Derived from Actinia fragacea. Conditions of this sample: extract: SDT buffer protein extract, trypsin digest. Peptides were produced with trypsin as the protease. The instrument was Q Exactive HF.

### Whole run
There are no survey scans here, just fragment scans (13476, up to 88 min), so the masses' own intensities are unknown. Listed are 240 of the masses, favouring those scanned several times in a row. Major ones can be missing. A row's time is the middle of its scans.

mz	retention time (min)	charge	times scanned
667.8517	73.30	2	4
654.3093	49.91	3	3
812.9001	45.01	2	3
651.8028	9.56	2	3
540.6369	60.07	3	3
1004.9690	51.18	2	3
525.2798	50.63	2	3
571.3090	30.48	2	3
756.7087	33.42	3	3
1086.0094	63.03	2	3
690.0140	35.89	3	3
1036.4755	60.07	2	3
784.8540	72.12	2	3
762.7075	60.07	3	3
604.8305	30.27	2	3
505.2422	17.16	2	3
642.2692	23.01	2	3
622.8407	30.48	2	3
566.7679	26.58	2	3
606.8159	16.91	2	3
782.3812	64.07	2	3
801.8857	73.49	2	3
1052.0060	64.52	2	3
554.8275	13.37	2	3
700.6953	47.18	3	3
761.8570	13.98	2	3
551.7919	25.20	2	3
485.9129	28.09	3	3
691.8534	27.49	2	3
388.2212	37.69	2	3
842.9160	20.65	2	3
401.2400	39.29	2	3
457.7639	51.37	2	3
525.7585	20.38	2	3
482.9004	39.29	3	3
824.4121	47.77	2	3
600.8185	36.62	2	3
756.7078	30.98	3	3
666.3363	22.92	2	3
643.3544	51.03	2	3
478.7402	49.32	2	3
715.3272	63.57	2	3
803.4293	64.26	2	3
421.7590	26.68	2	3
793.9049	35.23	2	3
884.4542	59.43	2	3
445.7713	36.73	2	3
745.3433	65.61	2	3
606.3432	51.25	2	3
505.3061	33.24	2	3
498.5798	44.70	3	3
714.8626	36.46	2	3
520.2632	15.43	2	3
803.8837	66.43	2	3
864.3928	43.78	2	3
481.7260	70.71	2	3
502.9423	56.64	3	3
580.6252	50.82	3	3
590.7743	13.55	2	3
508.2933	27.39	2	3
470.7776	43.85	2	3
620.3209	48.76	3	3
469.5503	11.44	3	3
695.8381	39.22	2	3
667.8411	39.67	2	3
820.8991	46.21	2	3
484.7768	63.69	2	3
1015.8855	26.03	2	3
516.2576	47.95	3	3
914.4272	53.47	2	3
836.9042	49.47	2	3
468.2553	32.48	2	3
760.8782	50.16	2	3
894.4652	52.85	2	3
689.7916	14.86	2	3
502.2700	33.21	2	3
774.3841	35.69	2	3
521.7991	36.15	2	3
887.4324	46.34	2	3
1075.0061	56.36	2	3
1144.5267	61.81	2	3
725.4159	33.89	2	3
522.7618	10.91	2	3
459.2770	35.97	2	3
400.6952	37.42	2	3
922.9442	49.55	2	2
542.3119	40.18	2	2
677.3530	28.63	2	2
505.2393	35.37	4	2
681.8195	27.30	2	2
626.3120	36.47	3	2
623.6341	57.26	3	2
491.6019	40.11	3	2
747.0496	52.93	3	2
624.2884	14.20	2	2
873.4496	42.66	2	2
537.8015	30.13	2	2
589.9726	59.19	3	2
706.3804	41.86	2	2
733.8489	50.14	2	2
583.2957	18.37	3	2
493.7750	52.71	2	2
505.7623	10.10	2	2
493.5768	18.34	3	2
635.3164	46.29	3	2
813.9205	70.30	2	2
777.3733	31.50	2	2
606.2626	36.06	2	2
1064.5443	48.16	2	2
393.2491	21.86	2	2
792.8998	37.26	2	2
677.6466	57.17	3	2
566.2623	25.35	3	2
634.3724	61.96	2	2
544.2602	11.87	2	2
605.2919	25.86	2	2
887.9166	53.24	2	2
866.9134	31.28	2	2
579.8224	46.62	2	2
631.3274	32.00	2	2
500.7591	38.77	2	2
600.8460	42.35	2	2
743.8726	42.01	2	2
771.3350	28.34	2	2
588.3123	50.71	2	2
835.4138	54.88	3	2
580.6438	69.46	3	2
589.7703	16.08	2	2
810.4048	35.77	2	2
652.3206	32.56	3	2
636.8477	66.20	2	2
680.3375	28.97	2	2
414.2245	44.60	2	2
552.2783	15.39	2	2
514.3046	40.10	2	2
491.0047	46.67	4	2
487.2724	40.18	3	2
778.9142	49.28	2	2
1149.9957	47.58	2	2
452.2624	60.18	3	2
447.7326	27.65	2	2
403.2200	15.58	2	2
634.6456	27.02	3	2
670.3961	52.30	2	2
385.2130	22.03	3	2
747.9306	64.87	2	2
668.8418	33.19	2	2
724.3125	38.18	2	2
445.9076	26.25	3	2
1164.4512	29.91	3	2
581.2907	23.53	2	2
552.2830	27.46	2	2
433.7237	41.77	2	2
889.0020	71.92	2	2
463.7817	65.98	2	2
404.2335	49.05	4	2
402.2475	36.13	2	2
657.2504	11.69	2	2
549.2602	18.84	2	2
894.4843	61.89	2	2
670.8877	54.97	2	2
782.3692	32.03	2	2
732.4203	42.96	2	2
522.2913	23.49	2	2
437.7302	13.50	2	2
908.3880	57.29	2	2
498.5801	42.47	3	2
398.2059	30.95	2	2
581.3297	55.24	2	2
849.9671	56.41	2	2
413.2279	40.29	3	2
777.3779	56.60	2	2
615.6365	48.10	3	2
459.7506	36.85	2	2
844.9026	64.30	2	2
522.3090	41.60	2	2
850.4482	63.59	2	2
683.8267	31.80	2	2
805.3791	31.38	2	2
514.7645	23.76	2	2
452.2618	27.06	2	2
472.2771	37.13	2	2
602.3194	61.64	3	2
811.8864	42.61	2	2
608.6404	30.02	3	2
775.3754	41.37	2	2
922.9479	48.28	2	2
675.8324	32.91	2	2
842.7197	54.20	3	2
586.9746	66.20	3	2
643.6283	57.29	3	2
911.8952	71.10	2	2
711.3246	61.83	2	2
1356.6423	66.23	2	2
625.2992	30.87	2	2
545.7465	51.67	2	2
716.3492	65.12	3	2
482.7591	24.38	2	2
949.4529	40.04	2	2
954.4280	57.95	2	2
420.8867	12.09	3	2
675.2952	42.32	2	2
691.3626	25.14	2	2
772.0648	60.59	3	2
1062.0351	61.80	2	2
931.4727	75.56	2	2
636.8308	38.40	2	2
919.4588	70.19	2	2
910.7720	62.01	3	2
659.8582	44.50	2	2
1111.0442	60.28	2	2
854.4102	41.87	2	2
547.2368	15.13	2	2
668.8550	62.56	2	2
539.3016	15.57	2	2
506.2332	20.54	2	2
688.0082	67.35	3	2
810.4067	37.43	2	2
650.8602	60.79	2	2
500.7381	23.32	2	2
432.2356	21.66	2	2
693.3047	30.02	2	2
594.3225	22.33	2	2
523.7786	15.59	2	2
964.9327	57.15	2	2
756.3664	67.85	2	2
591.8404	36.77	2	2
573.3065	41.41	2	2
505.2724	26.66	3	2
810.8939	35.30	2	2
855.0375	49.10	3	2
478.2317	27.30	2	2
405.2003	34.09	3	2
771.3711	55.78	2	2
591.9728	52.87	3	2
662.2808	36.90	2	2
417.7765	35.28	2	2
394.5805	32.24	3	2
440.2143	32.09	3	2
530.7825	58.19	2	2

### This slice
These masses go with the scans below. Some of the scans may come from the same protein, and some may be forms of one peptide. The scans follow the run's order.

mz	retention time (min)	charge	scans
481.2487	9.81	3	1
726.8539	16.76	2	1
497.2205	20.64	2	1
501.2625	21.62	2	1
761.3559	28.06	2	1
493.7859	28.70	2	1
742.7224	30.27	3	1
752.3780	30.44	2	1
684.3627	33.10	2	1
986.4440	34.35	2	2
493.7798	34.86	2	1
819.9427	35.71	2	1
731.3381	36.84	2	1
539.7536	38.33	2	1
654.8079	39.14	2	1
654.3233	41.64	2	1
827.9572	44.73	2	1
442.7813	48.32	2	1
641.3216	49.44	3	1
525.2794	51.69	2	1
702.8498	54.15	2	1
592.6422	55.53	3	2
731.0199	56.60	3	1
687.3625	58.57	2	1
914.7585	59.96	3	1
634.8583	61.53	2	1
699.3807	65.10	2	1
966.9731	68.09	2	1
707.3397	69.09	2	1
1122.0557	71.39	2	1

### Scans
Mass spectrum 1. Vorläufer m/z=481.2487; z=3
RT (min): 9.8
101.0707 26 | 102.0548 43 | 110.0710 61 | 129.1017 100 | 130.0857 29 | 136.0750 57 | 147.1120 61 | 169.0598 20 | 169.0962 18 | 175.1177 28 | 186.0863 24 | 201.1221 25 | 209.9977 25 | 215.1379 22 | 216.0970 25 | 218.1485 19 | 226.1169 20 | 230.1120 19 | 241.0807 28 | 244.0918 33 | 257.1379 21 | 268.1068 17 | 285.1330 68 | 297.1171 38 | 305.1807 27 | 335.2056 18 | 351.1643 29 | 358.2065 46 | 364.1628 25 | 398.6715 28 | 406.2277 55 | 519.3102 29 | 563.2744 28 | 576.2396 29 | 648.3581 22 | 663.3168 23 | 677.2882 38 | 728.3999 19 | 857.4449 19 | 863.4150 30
Candidates, best first:
- VNEELEQNKPNK [0.90]
Marked peaks: 101.0707 is imm Q; 102.0548 is imm E; 129.1017 is y(1)-H2O; 130.0857 is y(1)-NH3; 147.1120 is y(1); 358.2065 is y(3); 663.3168 is y(11)-NH3++; 728.3999 is y(6); 857.4449 is y(7)

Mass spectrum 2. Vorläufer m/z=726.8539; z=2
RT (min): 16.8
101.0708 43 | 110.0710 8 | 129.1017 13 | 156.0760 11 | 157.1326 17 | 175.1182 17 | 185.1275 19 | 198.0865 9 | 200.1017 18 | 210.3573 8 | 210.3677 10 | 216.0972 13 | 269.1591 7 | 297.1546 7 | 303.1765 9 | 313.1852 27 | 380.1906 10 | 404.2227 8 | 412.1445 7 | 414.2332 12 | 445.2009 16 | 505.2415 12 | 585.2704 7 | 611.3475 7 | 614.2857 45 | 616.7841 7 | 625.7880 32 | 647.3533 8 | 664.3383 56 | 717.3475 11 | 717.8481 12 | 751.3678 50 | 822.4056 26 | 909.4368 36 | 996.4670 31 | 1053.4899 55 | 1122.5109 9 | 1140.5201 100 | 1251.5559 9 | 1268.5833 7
Candidates, best first:
- IAQSGSSASPYTGAR [0.99]
Marked peaks: 101.0708 is imm Q; 157.1326 is a(2); 175.1182 is y(1); 185.1275 is b(2); 198.0865 is QS-H2O internal; 200.1017 is AQ internal; 216.0972 is QS internal; 303.1765 is y(3); 313.1852 is b(3); 404.2227 is y(4); 625.7880 is y(13)-H2O++; 664.3383 is y(6); 717.8481 is prec-H2O++; 751.3678 is y(7); 822.4056 is y(8); 909.4368 is y(9); 996.4670 is y(10); 1053.4899 is y(11); 1122.5109 is y(12)-H2O; 1140.5201 is y(12); 1251.5559 is y(13)-NH3; 1268.5833 is y(13)

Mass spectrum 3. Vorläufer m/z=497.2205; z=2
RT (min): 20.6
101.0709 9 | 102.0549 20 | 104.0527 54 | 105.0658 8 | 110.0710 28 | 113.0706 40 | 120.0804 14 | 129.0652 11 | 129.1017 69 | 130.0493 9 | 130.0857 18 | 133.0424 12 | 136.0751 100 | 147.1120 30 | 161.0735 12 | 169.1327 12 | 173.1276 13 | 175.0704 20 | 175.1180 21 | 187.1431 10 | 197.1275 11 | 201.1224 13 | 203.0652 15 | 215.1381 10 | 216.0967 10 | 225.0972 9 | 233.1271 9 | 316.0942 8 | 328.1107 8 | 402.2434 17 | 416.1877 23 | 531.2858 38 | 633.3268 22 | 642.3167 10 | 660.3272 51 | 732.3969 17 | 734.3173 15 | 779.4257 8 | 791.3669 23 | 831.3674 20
Candidates, best first:
- DSMEELNR [0.95]
Marked peaks: 102.0549 is imm E; 104.0527 is imm M; 175.0704 is a(2); 175.1180 is y(1); 203.0652 is b(2); 316.0942 is b(3)-H2O; 402.2434 is y(3); 531.2858 is y(4); 642.3167 is y(5)-H2O; 660.3272 is y(5); 791.3669 is y(6)

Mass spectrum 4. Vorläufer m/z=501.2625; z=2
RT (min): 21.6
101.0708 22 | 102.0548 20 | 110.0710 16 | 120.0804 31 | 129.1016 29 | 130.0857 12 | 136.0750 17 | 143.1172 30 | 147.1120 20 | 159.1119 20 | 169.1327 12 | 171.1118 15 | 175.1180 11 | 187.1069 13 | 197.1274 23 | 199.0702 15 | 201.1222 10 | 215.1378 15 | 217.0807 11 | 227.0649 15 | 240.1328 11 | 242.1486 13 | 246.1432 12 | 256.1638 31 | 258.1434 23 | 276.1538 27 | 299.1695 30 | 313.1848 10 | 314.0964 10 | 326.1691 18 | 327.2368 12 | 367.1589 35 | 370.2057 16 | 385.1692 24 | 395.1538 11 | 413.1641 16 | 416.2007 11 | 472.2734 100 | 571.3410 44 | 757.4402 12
Candidates, best first:
- EDSVVPVEK [0.99]
Marked peaks: 102.0548 is a(1); 129.1016 is y(1)-H2O; 130.0857 is y(1)-NH3; 147.1120 is y(1); 217.0807 is a(2); 227.0649 is b(2)-H2O; 258.1434 is y(2)-H2O; 276.1538 is y(2); 314.0964 is b(3)-H2O; 326.1691 is PVE internal; 413.1641 is b(4)-H2O; 472.2734 is y(4); 571.3410 is y(5); 757.4402 is y(7)

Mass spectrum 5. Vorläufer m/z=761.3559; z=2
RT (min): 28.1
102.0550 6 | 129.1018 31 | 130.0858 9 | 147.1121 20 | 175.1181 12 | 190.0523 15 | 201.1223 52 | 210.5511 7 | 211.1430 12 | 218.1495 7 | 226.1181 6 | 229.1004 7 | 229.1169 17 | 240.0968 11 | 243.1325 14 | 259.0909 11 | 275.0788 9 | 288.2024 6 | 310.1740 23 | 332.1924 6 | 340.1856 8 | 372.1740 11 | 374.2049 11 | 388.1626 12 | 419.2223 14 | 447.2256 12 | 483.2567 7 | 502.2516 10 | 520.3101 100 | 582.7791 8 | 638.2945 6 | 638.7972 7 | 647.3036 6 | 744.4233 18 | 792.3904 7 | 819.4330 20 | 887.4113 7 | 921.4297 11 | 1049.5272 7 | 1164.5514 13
Candidates, best first:
- DIEDKEEMLSNAK [0.99]
Marked peaks: 102.0550 is imm E; 129.1018 is y(1)-H2O; 130.0858 is y(1)-NH3; 147.1121 is y(1); 201.1223 is a(2); 218.1495 is y(2); 229.1169 is b(2); 332.1924 is y(3); 419.2223 is y(4); 582.7791 is y(10)++; 638.2945 is y(11)-H2O++; 638.7972 is y(11)-H2O++ isotope; 647.3036 is y(11)++; 792.3904 is y(7); 921.4297 is y(8); 1049.5272 is y(9); 1164.5514 is y(10)

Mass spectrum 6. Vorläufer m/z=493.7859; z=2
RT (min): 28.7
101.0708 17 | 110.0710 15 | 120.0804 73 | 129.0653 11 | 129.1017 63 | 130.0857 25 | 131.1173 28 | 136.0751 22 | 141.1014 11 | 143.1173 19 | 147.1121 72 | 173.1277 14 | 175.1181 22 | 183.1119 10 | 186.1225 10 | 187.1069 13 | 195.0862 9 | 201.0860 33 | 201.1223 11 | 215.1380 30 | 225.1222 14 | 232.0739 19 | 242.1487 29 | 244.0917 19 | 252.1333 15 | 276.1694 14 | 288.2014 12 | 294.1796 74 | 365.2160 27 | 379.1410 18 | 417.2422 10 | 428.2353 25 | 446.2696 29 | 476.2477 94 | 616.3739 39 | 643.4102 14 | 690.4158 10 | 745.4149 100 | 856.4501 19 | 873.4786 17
Candidates, best first:
- IQEGISALR [0.99]
Marked peaks: 101.0708 is imm Q; 175.1181 is y(1); 225.1222 is b(2)-NH3; 242.1487 is b(2); 288.2014 is y(2); 428.2353 is y(8)-H2O++; 446.2696 is y(4); 616.3739 is y(6); 745.4149 is y(7); 856.4501 is y(8)-NH3; 873.4786 is y(8)

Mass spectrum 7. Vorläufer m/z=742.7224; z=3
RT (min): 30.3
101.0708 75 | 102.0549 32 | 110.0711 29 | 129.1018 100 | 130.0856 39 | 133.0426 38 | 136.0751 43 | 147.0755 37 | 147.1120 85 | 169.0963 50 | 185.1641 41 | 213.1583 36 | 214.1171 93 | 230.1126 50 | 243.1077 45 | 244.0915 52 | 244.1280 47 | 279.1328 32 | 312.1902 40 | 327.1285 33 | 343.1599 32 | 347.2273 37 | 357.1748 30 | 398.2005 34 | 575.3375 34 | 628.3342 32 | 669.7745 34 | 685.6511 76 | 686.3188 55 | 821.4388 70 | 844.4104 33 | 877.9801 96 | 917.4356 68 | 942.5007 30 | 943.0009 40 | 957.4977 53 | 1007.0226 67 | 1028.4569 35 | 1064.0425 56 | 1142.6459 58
Candidates, best first:
- VNEELEQNKPNKLDLDTVK [0.99]
Marked peaks: 101.0708 is imm Q; 102.0549 is imm E; 129.1018 is y(1)-H2O; 130.0856 is y(1)-NH3; 147.1120 is y(1); 214.1171 is b(2); 343.1599 is b(3); 347.2273 is y(3); 575.3375 is y(5); 821.4388 is y(14)++; 877.9801 is y(15)++; 942.5007 is y(16)++; 943.0009 is y(16)++ isotope; 1007.0226 is y(17)++; 1064.0425 is y(18)++

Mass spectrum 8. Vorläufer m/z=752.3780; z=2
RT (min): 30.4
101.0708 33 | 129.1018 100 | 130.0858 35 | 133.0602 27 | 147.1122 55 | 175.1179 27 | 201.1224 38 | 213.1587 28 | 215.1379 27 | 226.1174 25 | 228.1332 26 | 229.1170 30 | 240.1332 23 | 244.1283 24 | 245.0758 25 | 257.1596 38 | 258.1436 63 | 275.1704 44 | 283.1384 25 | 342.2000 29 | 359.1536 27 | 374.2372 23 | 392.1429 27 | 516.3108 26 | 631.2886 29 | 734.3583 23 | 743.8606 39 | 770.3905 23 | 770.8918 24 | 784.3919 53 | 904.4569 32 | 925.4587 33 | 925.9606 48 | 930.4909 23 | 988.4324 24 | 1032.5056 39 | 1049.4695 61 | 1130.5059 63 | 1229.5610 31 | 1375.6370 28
Candidates, best first:
- KDDIQC(+57.02)VEAAVQK [0.99]
Marked peaks: 101.0708 is imm Q; 129.1018 is y(1)-H2O; 130.0858 is y(1)-NH3; 147.1122 is y(1); 201.1224 is DI-CO internal; 226.1174 is b(2)-H2O; 228.1332 is VQ internal; 229.1170 is DI internal; 244.1283 is b(2); 257.1596 is y(2)-H2O; 258.1436 is y(2)-NH3; 275.1704 is y(2); 359.1536 is b(3); 374.2372 is y(3); 516.3108 is y(5); 743.8606 is prec-NH3++; 904.4569 is y(8); 988.4324 is b(8); 1032.5056 is y(9); 1130.5059 is b(10); 1229.5610 is b(11); 1375.6370 is y(12)

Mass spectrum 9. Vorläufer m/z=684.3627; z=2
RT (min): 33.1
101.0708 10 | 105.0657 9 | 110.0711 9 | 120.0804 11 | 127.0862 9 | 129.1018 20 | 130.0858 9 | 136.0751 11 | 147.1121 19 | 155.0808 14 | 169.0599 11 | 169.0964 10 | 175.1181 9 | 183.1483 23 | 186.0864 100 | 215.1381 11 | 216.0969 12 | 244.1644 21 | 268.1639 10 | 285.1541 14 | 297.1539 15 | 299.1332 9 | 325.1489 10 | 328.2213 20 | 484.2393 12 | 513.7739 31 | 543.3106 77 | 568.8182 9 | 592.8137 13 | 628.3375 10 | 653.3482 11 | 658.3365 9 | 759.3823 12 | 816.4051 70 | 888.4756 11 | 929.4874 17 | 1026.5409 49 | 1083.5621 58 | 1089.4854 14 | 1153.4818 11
Candidates, best first:
- ANVGPIGTDPEAVK [0.99]
Marked peaks: 127.0862 is GP-CO internal; 129.1018 is y(1)-H2O; 130.0858 is y(1)-NH3; 147.1121 is y(1); 155.0808 is GP internal; 169.0599 is b(2)-NH3; 186.0864 is b(2); 268.1639 is GPI internal; 285.1541 is b(3); 325.1489 is b(4)-NH3; 484.2393 is PIGTD internal; 513.7739 is y(10)++; 543.3106 is y(5); 658.3365 is y(6); 759.3823 is y(7); 816.4051 is y(8); 929.4874 is y(9); 1026.5409 is y(10); 1083.5621 is y(11)

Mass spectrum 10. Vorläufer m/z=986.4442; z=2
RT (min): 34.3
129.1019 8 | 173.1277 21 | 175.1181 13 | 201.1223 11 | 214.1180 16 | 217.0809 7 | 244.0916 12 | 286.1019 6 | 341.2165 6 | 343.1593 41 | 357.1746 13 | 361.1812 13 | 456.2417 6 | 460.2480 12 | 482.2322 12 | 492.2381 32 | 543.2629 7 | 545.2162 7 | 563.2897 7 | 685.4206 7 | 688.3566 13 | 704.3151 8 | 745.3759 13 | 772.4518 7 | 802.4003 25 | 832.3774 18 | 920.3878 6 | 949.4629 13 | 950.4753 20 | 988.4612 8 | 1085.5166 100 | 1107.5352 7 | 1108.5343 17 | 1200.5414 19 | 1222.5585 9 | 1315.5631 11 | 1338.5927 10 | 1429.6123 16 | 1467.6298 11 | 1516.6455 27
Candidates, best first:
- VNELSNDDPGVQEDVADR [0.99]
Marked peaks: 173.1277 is LS-CO internal; 175.1181 is y(1); 201.1223 is LS internal; 214.1180 is b(2); 244.0916 is NE internal; 343.1593 is b(3); 357.1746 is NEL internal; 361.1812 is y(3); 456.2417 is b(4); 460.2480 is y(4); 543.2629 is y(10)++; 704.3151 is y(6); 832.3774 is y(7); 988.4612 is y(9); 1085.5166 is y(10); 1200.5414 is y(11); 1315.5631 is y(12); 1429.6123 is y(13); 1516.6455 is y(14)

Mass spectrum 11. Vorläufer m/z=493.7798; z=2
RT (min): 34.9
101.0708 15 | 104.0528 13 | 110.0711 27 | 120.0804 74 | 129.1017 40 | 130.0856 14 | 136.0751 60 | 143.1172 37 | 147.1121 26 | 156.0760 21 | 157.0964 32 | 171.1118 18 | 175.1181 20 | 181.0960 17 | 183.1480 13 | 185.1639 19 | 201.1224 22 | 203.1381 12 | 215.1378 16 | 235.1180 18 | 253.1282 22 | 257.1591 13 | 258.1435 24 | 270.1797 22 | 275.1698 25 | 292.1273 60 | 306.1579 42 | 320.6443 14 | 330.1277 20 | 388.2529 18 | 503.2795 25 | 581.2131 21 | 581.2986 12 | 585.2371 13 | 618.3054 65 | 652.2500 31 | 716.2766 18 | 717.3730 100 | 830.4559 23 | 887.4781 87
Candidates, best first:
- VGIVDDLQK [0.99]
Marked peaks: 101.0708 is imm Q; 129.1017 is a(2); 130.0856 is y(1)-NH3; 143.1172 is GI-CO internal; 147.1121 is y(1); 157.0964 is b(2); 171.1118 is GI internal; 257.1591 is y(2)-H2O; 258.1435 is y(2)-NH3; 270.1797 is b(3); 275.1698 is y(2); 330.1277 is VDD internal; 388.2529 is y(3); 503.2795 is y(4); 618.3054 is y(5); 717.3730 is y(6); 830.4559 is y(7); 887.4781 is y(8)

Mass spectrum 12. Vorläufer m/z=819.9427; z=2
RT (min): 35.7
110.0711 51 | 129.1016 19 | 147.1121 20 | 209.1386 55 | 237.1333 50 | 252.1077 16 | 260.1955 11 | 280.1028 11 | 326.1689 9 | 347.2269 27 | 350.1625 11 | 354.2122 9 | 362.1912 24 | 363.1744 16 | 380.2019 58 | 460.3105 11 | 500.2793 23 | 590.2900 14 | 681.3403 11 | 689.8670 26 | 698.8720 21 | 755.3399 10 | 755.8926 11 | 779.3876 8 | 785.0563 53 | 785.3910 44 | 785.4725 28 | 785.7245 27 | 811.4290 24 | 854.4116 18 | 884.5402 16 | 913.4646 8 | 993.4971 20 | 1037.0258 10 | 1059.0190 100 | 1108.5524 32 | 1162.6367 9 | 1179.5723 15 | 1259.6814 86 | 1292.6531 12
Candidates, best first:
- KNHPYDVPEVISLK [0.99]
Marked peaks: 110.0711 is imm H; 129.1016 is y(1)-H2O; 147.1121 is y(1); 252.1077 is NH internal; 260.1955 is y(2); 326.1689 is VPE internal; 347.2269 is y(3); 362.1912 is b(3)-H2O; 363.1744 is b(3)-NH3; 380.2019 is b(3); 460.3105 is y(4); 590.2900 is b(10)++; 681.3403 is b(12)-H2O++; 689.8670 is y(12)-H2O++; 698.8720 is y(12)++; 755.3399 is b(6); 755.8926 is y(13)++; 785.4725 is y(7); 811.4290 is prec-NH3++; 854.4116 is b(7); 884.5402 is y(8); 1162.6367 is y(10); 1179.5723 is b(10); 1259.6814 is y(11); 1292.6531 is b(11)

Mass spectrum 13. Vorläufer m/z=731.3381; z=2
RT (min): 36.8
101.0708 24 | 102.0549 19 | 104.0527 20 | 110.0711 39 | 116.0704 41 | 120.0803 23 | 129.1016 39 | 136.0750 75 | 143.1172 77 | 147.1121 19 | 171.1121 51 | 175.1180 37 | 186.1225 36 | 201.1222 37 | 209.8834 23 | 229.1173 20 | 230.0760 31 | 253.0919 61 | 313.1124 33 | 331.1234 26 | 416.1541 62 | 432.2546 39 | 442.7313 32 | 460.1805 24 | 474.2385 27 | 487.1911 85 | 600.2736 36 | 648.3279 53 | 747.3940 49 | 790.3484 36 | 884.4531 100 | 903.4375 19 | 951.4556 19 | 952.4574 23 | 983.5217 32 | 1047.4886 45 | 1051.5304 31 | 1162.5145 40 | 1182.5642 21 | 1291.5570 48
Candidates, best first:
- AVEDGSLDEIEER [0.99]
Marked peaks: 102.0549 is imm E; 143.1172 is a(2); 171.1121 is b(2); 175.1180 is y(1); 790.3484 is y(6); 903.4375 is y(7); 1047.4886 is y(9); 1162.5145 is y(10); 1291.5570 is y(11)

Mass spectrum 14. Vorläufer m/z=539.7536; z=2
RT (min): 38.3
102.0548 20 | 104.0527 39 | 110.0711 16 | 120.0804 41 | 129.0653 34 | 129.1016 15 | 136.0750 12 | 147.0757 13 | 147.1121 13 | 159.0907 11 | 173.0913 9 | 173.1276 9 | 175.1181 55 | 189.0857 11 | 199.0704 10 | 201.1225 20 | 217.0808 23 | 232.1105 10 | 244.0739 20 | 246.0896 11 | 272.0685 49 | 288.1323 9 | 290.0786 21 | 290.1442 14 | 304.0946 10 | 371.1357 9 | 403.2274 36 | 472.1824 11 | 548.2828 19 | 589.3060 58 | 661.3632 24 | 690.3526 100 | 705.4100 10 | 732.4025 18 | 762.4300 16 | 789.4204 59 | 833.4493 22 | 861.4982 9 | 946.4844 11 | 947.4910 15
Candidates, best first:
- EC(+57.02)VTWLDR [0.99]
Marked peaks: 102.0548 is a(1); 159.0907 is imm W; 173.1276 is VT-CO internal; 175.1181 is y(1); 201.1225 is VT internal; 272.0685 is b(2)-H2O; 288.1323 is TW internal; 290.0786 is b(2); 290.1442 is y(2); 371.1357 is b(3)-H2O; 403.2274 is y(3); 472.1824 is b(4)-H2O; 589.3060 is y(4); 690.3526 is y(5); 789.4204 is y(6)

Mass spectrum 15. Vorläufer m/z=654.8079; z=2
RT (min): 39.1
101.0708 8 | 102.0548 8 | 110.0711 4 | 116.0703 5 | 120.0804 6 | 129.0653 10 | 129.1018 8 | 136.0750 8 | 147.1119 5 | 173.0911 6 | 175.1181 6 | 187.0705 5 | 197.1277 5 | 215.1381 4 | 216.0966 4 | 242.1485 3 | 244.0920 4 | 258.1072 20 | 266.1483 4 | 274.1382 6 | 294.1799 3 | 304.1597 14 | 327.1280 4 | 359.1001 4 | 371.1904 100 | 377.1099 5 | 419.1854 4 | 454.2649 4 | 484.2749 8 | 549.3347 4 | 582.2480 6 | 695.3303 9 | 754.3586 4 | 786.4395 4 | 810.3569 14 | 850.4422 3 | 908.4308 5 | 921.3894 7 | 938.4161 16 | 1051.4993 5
Candidates, best first:
- AGEIQDLYDER [0.99]
Marked peaks: 101.0708 is a(2); 102.0548 is imm E; 129.0653 is b(2); 136.0750 is imm Y; 175.1181 is y(1); 187.0705 is GE internal; 216.0966 is QD-CO internal; 242.1485 is IQ internal; 244.0920 is QD internal; 258.1072 is b(3); 304.1597 is y(2); 371.1904 is b(4); 419.1854 is y(3); 582.2480 is y(4); 695.3303 is y(5); 810.3569 is y(6); 921.3894 is y(7)-NH3; 938.4161 is y(7); 1051.4993 is y(8)

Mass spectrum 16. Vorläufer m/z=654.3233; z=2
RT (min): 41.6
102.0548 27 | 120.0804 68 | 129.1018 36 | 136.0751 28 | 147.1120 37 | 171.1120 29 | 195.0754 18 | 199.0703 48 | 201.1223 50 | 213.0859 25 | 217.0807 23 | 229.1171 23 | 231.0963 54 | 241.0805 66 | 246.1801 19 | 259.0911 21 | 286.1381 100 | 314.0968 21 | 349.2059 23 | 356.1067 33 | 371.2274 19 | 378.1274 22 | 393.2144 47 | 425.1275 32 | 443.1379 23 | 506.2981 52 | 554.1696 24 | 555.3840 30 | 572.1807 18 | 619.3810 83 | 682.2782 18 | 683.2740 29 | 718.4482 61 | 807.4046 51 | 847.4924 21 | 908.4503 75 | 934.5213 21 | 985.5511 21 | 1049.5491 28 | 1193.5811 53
Candidates, best first:
- EEDSEVLLM(+15.99)VK [0.99]
Marked peaks: 102.0548 is a(1); 129.1018 is y(1)-H2O; 147.1120 is y(1); 199.0703 is SE-H2O internal; 201.1223 is EV-CO internal; 217.0807 is SE internal; 229.1171 is EV internal; 231.0963 is a(2); 241.0805 is b(2)-H2O; 246.1801 is y(2); 259.0911 is b(2); 356.1067 is b(3)-H2O; 393.2144 is y(3); 443.1379 is b(4)-H2O; 506.2981 is y(4); 555.3840 is y(5)-CH4SO; 572.1807 is b(5)-H2O; 619.3810 is y(5); 718.4482 is y(6); 847.4924 is y(7); 934.5213 is y(8); 985.5511 is y(9)-CH4SO; 1049.5491 is y(9)

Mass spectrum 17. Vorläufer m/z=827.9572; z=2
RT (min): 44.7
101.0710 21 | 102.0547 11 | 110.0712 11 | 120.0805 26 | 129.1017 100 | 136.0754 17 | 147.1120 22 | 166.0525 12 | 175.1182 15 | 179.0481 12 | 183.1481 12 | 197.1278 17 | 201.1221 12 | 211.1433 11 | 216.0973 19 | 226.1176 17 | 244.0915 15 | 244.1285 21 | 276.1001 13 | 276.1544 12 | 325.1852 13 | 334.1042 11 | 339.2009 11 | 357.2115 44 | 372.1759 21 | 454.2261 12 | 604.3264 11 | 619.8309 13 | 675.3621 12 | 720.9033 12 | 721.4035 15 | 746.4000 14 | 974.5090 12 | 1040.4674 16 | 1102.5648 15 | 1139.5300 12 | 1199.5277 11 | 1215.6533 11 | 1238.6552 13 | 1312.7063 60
Candidates, best first:
- VDKPIQDIAATLNEK [0.99]
Marked peaks: 101.0710 is imm Q; 102.0547 is imm E; 129.1017 is y(1)-H2O; 147.1120 is y(1); 226.1176 is AAT-H2O internal; 244.1285 is AAT internal; 276.1544 is y(2); 325.1852 is b(3)-H2O; 339.2009 is PIQ internal; 357.2115 is IAAT internal; 454.2261 is PIQD internal; 604.3264 is y(5); 675.3621 is y(6); 720.9033 is y(13)++; 721.4035 is y(13)++ isotope; 746.4000 is y(7); 974.5090 is y(9); 1102.5648 is y(10); 1215.6533 is y(11); 1312.7063 is y(12)

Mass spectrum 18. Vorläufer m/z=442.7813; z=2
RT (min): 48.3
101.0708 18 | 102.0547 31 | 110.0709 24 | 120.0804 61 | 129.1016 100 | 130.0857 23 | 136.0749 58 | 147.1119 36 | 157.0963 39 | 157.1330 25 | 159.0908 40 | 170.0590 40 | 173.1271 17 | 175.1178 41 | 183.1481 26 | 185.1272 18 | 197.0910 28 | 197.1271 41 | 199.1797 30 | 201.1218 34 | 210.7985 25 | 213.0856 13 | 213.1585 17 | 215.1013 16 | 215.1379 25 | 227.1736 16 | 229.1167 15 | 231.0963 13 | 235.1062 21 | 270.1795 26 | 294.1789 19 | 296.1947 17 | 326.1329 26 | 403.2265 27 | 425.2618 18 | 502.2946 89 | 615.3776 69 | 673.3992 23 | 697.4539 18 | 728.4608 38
Candidates, best first:
- GVLLVLDR [0.99]
Marked peaks: 129.1016 is a(2); 157.0963 is b(2); 175.1178 is y(1); 270.1795 is b(3); 403.2265 is y(3); 502.2946 is y(4); 615.3776 is y(5); 728.4608 is y(6)

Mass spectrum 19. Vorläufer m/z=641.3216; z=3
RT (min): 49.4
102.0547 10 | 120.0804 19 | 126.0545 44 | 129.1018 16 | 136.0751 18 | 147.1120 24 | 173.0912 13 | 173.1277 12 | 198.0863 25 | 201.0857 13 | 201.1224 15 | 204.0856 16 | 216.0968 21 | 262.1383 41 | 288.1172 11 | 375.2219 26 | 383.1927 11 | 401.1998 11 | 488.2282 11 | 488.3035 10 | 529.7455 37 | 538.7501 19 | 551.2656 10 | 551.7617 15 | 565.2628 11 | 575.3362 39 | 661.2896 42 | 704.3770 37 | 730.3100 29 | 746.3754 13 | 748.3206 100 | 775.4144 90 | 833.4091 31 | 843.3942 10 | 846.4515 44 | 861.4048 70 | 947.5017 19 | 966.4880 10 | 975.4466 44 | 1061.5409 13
Candidates, best first:
- RPEYDSLNTAAESLIDK [0.99]
Marked peaks: 102.0547 is imm E; 129.1018 is y(1)-H2O; 136.0751 is imm Y; 147.1120 is y(1); 173.0912 is TA internal; 173.1277 is SL-CO internal; 198.0863 is NT-H2O internal; 201.0857 is AE internal; 201.1224 is SL internal; 216.0968 is NT internal; 262.1383 is y(2); 288.1172 is AES internal; 375.2219 is y(3); 401.1998 is AESL internal; 488.2282 is b(8)++; 488.3035 is y(4); 529.7455 is b(9)-H2O++; 538.7501 is b(9)++; 565.2628 is b(10)-H2O++; 575.3362 is y(5); 661.2896 is b(5); 704.3770 is y(6); 730.3100 is b(6)-H2O; 748.3206 is b(6); 775.4144 is y(7); 833.4091 is a(7); 843.3942 is b(7)-H2O; 846.4515 is y(8); 861.4048 is b(7); 947.5017 is y(9); 975.4466 is b(8); 1061.5409 is y(10)

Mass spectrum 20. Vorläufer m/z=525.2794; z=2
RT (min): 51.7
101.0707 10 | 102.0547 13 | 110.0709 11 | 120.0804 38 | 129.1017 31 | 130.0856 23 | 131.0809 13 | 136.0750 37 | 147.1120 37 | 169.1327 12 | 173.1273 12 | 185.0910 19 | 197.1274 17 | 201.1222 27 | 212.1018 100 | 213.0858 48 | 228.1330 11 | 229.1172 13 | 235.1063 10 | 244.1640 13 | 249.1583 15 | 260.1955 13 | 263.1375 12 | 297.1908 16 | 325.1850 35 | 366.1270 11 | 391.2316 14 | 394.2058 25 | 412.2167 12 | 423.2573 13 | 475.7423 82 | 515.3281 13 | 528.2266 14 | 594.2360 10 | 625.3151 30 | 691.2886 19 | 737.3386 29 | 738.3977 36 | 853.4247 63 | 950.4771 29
Candidates, best first:
- VPDISDYIK [0.99]
Marked peaks: 129.1017 is y(1)-H2O; 130.0856 is y(1)-NH3; 136.0750 is imm Y; 147.1120 is y(1); 169.1327 is a(2); 173.1273 is IS-CO internal; 185.0910 is PD-CO internal; 197.1274 is b(2); 201.1222 is IS internal; 213.0858 is PD internal; 229.1172 is DI internal; 260.1955 is y(2); 366.1270 is SDY internal; 423.2573 is y(3); 475.7423 is y(8)++; 528.2266 is PDISD internal; 625.3151 is y(5); 691.2886 is PDISDY internal; 738.3977 is y(6); 853.4247 is y(7); 950.4771 is y(8)

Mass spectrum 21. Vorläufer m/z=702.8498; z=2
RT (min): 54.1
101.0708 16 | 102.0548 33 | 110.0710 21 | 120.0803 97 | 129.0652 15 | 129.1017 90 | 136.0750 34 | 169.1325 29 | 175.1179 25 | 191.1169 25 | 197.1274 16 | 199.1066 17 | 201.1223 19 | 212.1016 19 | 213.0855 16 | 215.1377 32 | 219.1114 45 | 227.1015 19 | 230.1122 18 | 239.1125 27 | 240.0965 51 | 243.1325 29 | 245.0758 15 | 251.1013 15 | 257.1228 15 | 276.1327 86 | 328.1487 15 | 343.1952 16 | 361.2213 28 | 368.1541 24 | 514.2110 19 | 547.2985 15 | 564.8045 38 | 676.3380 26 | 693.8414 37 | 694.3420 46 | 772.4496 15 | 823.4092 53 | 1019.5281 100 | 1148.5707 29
Candidates, best first:
- QQEPVFEQLMR [0.99]
Marked peaks: 101.0708 is a(1); 102.0548 is imm E; 120.0803 is imm F; 169.1325 is PV-CO internal; 175.1179 is y(1); 197.1274 is PV internal; 199.1066 is EP-CO internal; 227.1015 is EP internal; 239.1125 is b(2)-H2O; 240.0965 is b(2)-NH3; 257.1228 is b(2); 368.1541 is b(3)-H2O; 547.2985 is y(4); 676.3380 is y(5); 693.8414 is prec-H2O++; 694.3420 is prec-H2O++ isotope; 823.4092 is y(6); 1019.5281 is y(8); 1148.5707 is y(9)

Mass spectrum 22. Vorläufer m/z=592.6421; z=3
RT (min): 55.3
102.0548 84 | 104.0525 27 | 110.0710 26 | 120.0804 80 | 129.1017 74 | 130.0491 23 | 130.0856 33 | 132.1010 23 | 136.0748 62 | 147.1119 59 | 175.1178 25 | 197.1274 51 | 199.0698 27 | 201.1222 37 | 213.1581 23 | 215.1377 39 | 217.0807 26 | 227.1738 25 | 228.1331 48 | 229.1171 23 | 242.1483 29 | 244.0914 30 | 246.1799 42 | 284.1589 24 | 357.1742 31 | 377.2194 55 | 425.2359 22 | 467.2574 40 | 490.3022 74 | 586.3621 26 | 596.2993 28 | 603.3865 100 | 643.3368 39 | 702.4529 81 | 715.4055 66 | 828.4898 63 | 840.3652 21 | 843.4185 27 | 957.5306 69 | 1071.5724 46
Candidates, best first:
- ENKLEEDSEVLLMVK [0.99]
Marked peaks: 102.0548 is a(1); 104.0525 is imm M; 129.1017 is y(1)-H2O; 130.0856 is y(1)-NH3; 147.1119 is y(1); 199.0698 is SE-H2O internal; 201.1222 is EV-CO internal; 213.1581 is VL internal; 217.0807 is SE internal; 227.1738 is LL internal; 229.1171 is EV internal; 244.0914 is b(2); 246.1799 is y(2); 377.2194 is y(3); 467.2574 is b(4)-H2O; 490.3022 is y(4); 586.3621 is y(5)-NH3; 596.2993 is b(5)-H2O; 603.3865 is y(5); 702.4529 is y(6); 840.3652 is b(7)-H2O

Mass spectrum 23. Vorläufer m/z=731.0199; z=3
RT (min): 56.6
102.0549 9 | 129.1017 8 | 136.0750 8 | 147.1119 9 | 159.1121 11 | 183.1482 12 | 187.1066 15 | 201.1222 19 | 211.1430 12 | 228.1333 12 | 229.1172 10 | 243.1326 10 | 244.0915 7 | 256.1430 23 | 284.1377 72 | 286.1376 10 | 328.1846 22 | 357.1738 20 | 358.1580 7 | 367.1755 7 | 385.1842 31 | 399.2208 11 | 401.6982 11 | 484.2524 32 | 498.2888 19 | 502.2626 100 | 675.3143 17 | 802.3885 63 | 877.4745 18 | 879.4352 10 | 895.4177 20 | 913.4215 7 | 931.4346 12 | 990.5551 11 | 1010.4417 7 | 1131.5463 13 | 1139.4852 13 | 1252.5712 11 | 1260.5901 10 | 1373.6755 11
Candidates, best first:
- VSSC(+57.02)GLDVLESLEPGEEKDK [0.90]
Marked peaks: 102.0549 is imm E; 129.1017 is y(1)-H2O; 147.1119 is y(1); 159.1121 is a(2); 187.1066 is b(2); 286.1376 is GLD internal; 328.1846 is LDV internal; 401.6982 is y(7)++; 802.3885 is y(7); 879.4352 is y(16)++; 913.4215 is y(8)-H2O; 931.4346 is y(8); 1131.5463 is y(10); 1373.6755 is y(12)
Further peaks fit a co-eluting peptide: LPIEDPYLEDMK [z=2] - 211.1430 is b(2); 895.4177 is y(7); 1010.4417 is y(8); 1139.4852 is y(9); 1252.5712 is y(10)

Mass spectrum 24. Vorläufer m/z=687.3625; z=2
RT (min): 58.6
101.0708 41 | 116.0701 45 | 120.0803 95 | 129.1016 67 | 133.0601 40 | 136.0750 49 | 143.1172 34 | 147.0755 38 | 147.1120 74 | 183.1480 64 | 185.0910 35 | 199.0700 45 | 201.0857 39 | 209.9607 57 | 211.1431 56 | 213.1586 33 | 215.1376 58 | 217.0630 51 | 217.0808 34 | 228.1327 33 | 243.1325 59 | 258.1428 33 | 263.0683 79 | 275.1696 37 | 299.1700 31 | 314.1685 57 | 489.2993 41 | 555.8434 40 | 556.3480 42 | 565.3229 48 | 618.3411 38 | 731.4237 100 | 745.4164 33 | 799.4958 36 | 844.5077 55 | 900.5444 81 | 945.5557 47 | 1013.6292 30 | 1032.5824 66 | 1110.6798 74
Candidates, best first:
- EDPSTILETLQK [0.99]
Marked peaks: 101.0708 is imm Q; 129.1016 is y(1)-H2O; 147.1120 is y(1); 217.0808 is a(2); 258.1428 is y(2)-NH3; 275.1696 is y(2); 489.2993 is y(4); 565.3229 is y(10)++; 618.3411 is y(5); 731.4237 is y(6); 844.5077 is y(7); 945.5557 is y(8); 1032.5824 is y(9)

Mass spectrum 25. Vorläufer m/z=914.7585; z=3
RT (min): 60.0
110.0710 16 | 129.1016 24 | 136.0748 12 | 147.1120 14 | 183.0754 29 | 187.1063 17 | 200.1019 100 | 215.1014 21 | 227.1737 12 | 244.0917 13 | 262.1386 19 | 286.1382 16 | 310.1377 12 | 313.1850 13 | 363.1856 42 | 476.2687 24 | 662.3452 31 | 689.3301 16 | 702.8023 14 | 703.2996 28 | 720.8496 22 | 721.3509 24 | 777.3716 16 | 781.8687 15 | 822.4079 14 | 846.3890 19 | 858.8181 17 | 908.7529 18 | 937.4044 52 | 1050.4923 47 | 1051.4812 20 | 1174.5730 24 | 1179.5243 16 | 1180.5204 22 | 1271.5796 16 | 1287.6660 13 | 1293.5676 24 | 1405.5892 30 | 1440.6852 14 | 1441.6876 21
Candidates, best first:
- AQLEDHKPTLEDANELC(+57.02)DWLTDK via the M+1 peak [0.90]
Marked peaks: 110.0710 is imm H; 129.1016 is y(1)-H2O; 147.1120 is y(1); 183.0754 is b(2)-NH3; 200.1019 is b(2); 244.0917 is NE internal; 262.1386 is y(2); 313.1850 is b(3); 363.1856 is y(3); 476.2687 is y(4); 662.3452 is y(5); 689.3301 is b(12)++; 777.3716 is y(6); 781.8687 is b(14)++; 822.4079 is b(7); 846.3890 is b(15)++; 908.7529 is prec-NH3+++; 937.4044 is y(7); 1050.4923 is y(8); 1179.5243 is y(9); 1180.5204 is y(9) isotope; 1271.5796 is y(21)++; 1293.5676 is y(10)

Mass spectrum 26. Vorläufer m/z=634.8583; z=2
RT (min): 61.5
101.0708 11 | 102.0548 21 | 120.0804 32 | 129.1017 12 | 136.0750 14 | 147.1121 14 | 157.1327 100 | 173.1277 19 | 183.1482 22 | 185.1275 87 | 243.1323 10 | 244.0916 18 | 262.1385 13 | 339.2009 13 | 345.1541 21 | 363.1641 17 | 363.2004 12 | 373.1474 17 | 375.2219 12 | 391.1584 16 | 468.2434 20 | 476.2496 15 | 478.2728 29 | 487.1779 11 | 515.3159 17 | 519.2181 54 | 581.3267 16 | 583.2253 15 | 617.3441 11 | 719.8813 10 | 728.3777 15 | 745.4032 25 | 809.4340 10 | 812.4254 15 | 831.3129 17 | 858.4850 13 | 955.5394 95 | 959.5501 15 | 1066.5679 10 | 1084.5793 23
Candidates, best first:
- ALEPIQELLDK [0.99]
Marked peaks: 101.0708 is imm Q; 102.0548 is imm E; 129.1017 is y(1)-H2O; 147.1121 is y(1); 157.1327 is a(2); 185.1275 is b(2); 243.1323 is LE internal; 262.1385 is y(2); 339.2009 is PIQ internal; 375.2219 is y(3); 468.2434 is EPIQ internal; 478.2728 is y(8)++; 581.3267 is PIQEL internal; 617.3441 is y(5); 728.3777 is y(6)-NH3; 745.4032 is y(6); 858.4850 is y(7); 955.5394 is y(8); 1066.5679 is y(9)-H2O; 1084.5793 is y(9)

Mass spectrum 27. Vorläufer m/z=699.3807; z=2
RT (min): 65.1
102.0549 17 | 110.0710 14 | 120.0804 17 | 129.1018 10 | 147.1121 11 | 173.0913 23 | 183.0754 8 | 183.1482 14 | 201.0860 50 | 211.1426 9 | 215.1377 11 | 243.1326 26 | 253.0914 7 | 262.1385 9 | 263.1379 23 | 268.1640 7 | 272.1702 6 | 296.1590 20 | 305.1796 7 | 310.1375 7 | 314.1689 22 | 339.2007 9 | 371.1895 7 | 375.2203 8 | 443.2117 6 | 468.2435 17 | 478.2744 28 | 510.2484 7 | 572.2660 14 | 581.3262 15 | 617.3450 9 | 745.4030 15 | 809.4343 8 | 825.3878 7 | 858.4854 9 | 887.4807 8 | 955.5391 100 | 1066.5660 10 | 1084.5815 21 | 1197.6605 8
Compared with scan 26, the neutral mass is about 129.04 Da heavier. Recurring here: that scan's y(2), y(3), y(5), y(6), y(7), y(8), y(8)++ and y(9). Moved by the same mass: scan 26's b(2) to 314.1689 (b(3) here).
Candidates, best first:
- EALEPIQELLDK [0.99]
Marked peaks: 102.0549 is a(1); 129.1018 is y(1)-H2O; 147.1121 is y(1); 173.0913 is a(2); 183.0754 is b(2)-H2O; 183.1482 is PI-CO internal; 201.0860 is b(2); 211.1426 is PI internal; 215.1377 is LE-CO internal; 243.1326 is LE internal; 262.1385 is y(2); 296.1590 is b(3)-H2O; 314.1689 is b(3); 339.2007 is PIQ internal; 371.1895 is IQE internal; 375.2203 is y(3); 443.2117 is b(4); 468.2435 is EPIQ internal; 478.2744 is y(8)++; 581.3262 is PIQEL internal; 617.3450 is y(5); 745.4030 is y(6); 858.4854 is y(7); 955.5391 is y(8); 1066.5660 is y(9)-H2O; 1084.5815 is y(9); 1197.6605 is y(10)

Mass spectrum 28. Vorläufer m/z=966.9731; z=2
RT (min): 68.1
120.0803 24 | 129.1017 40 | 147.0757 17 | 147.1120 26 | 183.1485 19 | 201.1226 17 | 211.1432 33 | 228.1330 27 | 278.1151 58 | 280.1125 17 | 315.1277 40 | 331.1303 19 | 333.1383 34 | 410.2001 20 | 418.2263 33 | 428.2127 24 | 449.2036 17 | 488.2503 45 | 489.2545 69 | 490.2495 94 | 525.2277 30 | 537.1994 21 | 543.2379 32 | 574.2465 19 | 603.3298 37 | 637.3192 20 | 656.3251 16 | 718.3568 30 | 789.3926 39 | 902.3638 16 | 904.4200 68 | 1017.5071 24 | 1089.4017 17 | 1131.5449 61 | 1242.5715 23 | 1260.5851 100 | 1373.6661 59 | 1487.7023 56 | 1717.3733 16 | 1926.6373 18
Candidates, best first:
- SSGTLNLENIDADLDDIK [0.99]
Marked peaks: 129.1017 is y(1)-H2O; 147.0757 is a(2); 147.1120 is y(1); 228.1330 is LN internal; 315.1277 is b(4)-H2O; 333.1383 is b(4); 428.2127 is b(5)-H2O; 490.2495 is y(4); 543.2379 is b(6)-NH3; 603.3298 is y(5); 656.3251 is b(7)-NH3; 718.3568 is y(6); 789.3926 is y(7); 904.4200 is y(8); 1017.5071 is y(9); 1131.5449 is y(10); 1242.5715 is y(11)-H2O; 1260.5851 is y(11); 1373.6661 is y(12); 1487.7023 is y(13)

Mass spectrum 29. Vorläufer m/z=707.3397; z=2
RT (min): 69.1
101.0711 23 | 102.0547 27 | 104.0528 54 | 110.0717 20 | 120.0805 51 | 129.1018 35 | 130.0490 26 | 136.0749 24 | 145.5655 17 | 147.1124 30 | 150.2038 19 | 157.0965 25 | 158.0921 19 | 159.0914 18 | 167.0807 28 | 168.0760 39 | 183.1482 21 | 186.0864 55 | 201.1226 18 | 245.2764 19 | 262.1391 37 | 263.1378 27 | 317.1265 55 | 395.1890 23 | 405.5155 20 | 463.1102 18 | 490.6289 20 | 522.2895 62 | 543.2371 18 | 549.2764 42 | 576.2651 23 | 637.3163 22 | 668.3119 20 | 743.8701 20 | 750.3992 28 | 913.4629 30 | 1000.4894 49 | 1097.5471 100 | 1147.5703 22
Candidates, best first:
- QGMPSYLDFLDK [0.99]
Marked peaks: 101.0711 is a(1); 104.0528 is imm M; 120.0805 is imm F; 129.1018 is y(1)-H2O; 136.0749 is imm Y; 147.1124 is y(1); 158.0921 is a(2); 168.0760 is b(2)-H2O; 186.0864 is b(2); 262.1391 is y(2); 317.1265 is b(3); 522.2895 is y(4); 549.2764 is y(9)++; 576.2651 is PSYLD internal; 637.3163 is y(5); 750.3992 is y(6); 913.4629 is y(7); 1000.4894 is y(8); 1097.5471 is y(9)

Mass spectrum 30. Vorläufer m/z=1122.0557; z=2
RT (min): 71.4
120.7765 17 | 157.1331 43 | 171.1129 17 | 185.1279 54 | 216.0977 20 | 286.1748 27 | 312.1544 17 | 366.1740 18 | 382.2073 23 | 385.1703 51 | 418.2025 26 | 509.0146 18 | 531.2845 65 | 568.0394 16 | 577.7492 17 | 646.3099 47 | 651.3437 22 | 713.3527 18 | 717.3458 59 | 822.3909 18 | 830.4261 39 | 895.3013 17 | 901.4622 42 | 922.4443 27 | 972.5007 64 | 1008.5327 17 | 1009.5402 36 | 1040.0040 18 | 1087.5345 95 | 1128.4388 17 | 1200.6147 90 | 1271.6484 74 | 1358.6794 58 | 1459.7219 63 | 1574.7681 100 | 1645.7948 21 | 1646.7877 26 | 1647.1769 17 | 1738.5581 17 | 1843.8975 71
Candidates, best first:
- AITNPTADTSAIDAAIADLNER [0.99]
Marked peaks: 157.1331 is a(2); 185.1279 is b(2); 216.0977 is TN internal; 286.1748 is b(3); 382.2073 is b(4)-H2O; 385.1703 is PTAD internal; 418.2025 is y(3); 531.2845 is y(4); 646.3099 is y(5); 651.3437 is b(7)-H2O; 717.3458 is y(6); 830.4261 is y(7); 901.4622 is y(8); 922.4443 is y(18)++; 972.5007 is y(9); 1087.5345 is y(10); 1200.6147 is y(11); 1271.6484 is y(12); 1358.6794 is y(13); 1459.7219 is y(14); 1574.7681 is y(15); 1645.7948 is y(16); 1646.7877 is y(16) isotope; 1843.8975 is y(18)

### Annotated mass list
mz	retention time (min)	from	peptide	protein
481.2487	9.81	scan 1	VNEELEQNKPNK	Nesprin-1-like (A0A6P8J3K3)
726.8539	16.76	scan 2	IAQSGSSASPYTGAR	Carboxylic ester hydrolase (A0A6P8I6I9)
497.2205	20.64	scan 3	DSMEELNR	Nesprin-1-like (A0A6P8J3K3)
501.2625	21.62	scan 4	EDSVVPVEK	Nesprin-1-like (A0A6P8J3K3)
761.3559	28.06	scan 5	DIEDKEEMLSNAK	Nesprin-1-like (A0A6P8J3K3)
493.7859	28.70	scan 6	IQEGISALR	Nesprin-1-like (A0A6P8J3K3)
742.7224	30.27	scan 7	VNEELEQNKPNKLDLDTVK	Nesprin-1-like (A0A6P8J3K3)
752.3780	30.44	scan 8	KDDIQC(+57.02)VEAAVQK	Nesprin-1-like (A0A6P8J3K3)
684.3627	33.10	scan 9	ANVGPIGTDPEAVK	Nesprin-1-like (A0A6P8J3K3)
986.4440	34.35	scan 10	VNELSNDDPGVQEDVADR	Nesprin-1-like (A0A6P8J3K3)
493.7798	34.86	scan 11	VGIVDDLQK	Nesprin-1-like (A0A6P8J3K3)
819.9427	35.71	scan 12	KNHPYDVPEVISLK	Protein CutA homolog (A0A6P8I2X6)
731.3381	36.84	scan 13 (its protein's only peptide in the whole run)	AVEDGSLDEIEER	LOW QUALITY PROTEIN: transcription activator BRG1-like (A0A6P8IE62) (rests on one peptide)
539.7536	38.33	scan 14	EC(+57.02)VTWLDR	Nesprin-1-like (A0A6P8J3K3)
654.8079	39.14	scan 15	AGEIQDLYDER	Nesprin-1-like (A0A6P8J3K3)
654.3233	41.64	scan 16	EEDSEVLLM(+15.99)VK	Protein CutA homolog (A0A6P8I2X6)
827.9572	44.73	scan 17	VDKPIQDIAATLNEK	Nesprin-1-like (A0A6P8J3K3)
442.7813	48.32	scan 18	GVLLVLDR	Nesprin-1-like (A0A6P8J3K3)
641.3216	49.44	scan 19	RPEYDSLNTAAESLIDK	Nesprin-1-like (A0A6P8J3K3)
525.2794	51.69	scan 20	VPDISDYIK	Protein CutA homolog (A0A6P8I2X6)
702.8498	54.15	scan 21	QQEPVFEQLMR	Nesprin-1-like (A0A6P8J3K3)
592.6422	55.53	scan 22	ENKLEEDSEVLLMVK	Protein CutA homolog (A0A6P8I2X6)
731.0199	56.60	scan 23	VSSC(+57.02)GLDVLESLEPGEEKDK	Nesprin-1-like (A0A6P8J3K3)
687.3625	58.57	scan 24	EDPSTILETLQK	Nesprin-1-like (A0A6P8J3K3)
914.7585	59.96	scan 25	AQLEDHKPTLEDANELC(+57.02)DWLTDK via the M+1 peak	Nesprin-1-like (A0A6P8J3K3)
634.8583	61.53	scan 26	ALEPIQELLDK	Nesprin-1-like (A0A6P8J3K3)
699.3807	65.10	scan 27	EALEPIQELLDK	Nesprin-1-like (A0A6P8J3K3)
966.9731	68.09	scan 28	SSGTLNLENIDADLDDIK	Nesprin-1-like (A0A6P8J3K3)
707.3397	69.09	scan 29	QGMPSYLDFLDK	Protein CutA homolog (A0A6P8I2X6)
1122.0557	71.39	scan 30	AITNPTADTSAIDAAIADLNER	Nesprin-1-like (A0A6P8J3K3)

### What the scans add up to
- Scans 1, 3, 4, 5, 6, 7, 8, 9, 10, 11, 14, 15, 17, 18, 19, 21, 23, 24, 25, 26, 27, 28 and 30: 23 peptides of Nesprin-1-like (LOC116308019, A0A6P8J3K3, Actinia tenebrosa). These scans cover residues 1107-1124, 4325-4332, 6366-6374, 6427-6444, 6448-6462, 6478-6485, 8394-8410, 8435-8447, 8454-8466, 8730-8749, 9333-9341, 9902-9915, 9926-9948, 10041-10051, 10214-10225, 10775-10793, 10932-10953, 11420-11427, 11452-11460, 11607-11617 and 12092-12103 of its 13081 residues.
- Scans 12, 16, 20, 22 and 29: 5 peptides of Protein CutA homolog (LOC116297729, A0A6P8I2X6, Actinia tenebrosa). These scans cover residues 75-89, 95-117 and 120-131 of its 139 residues.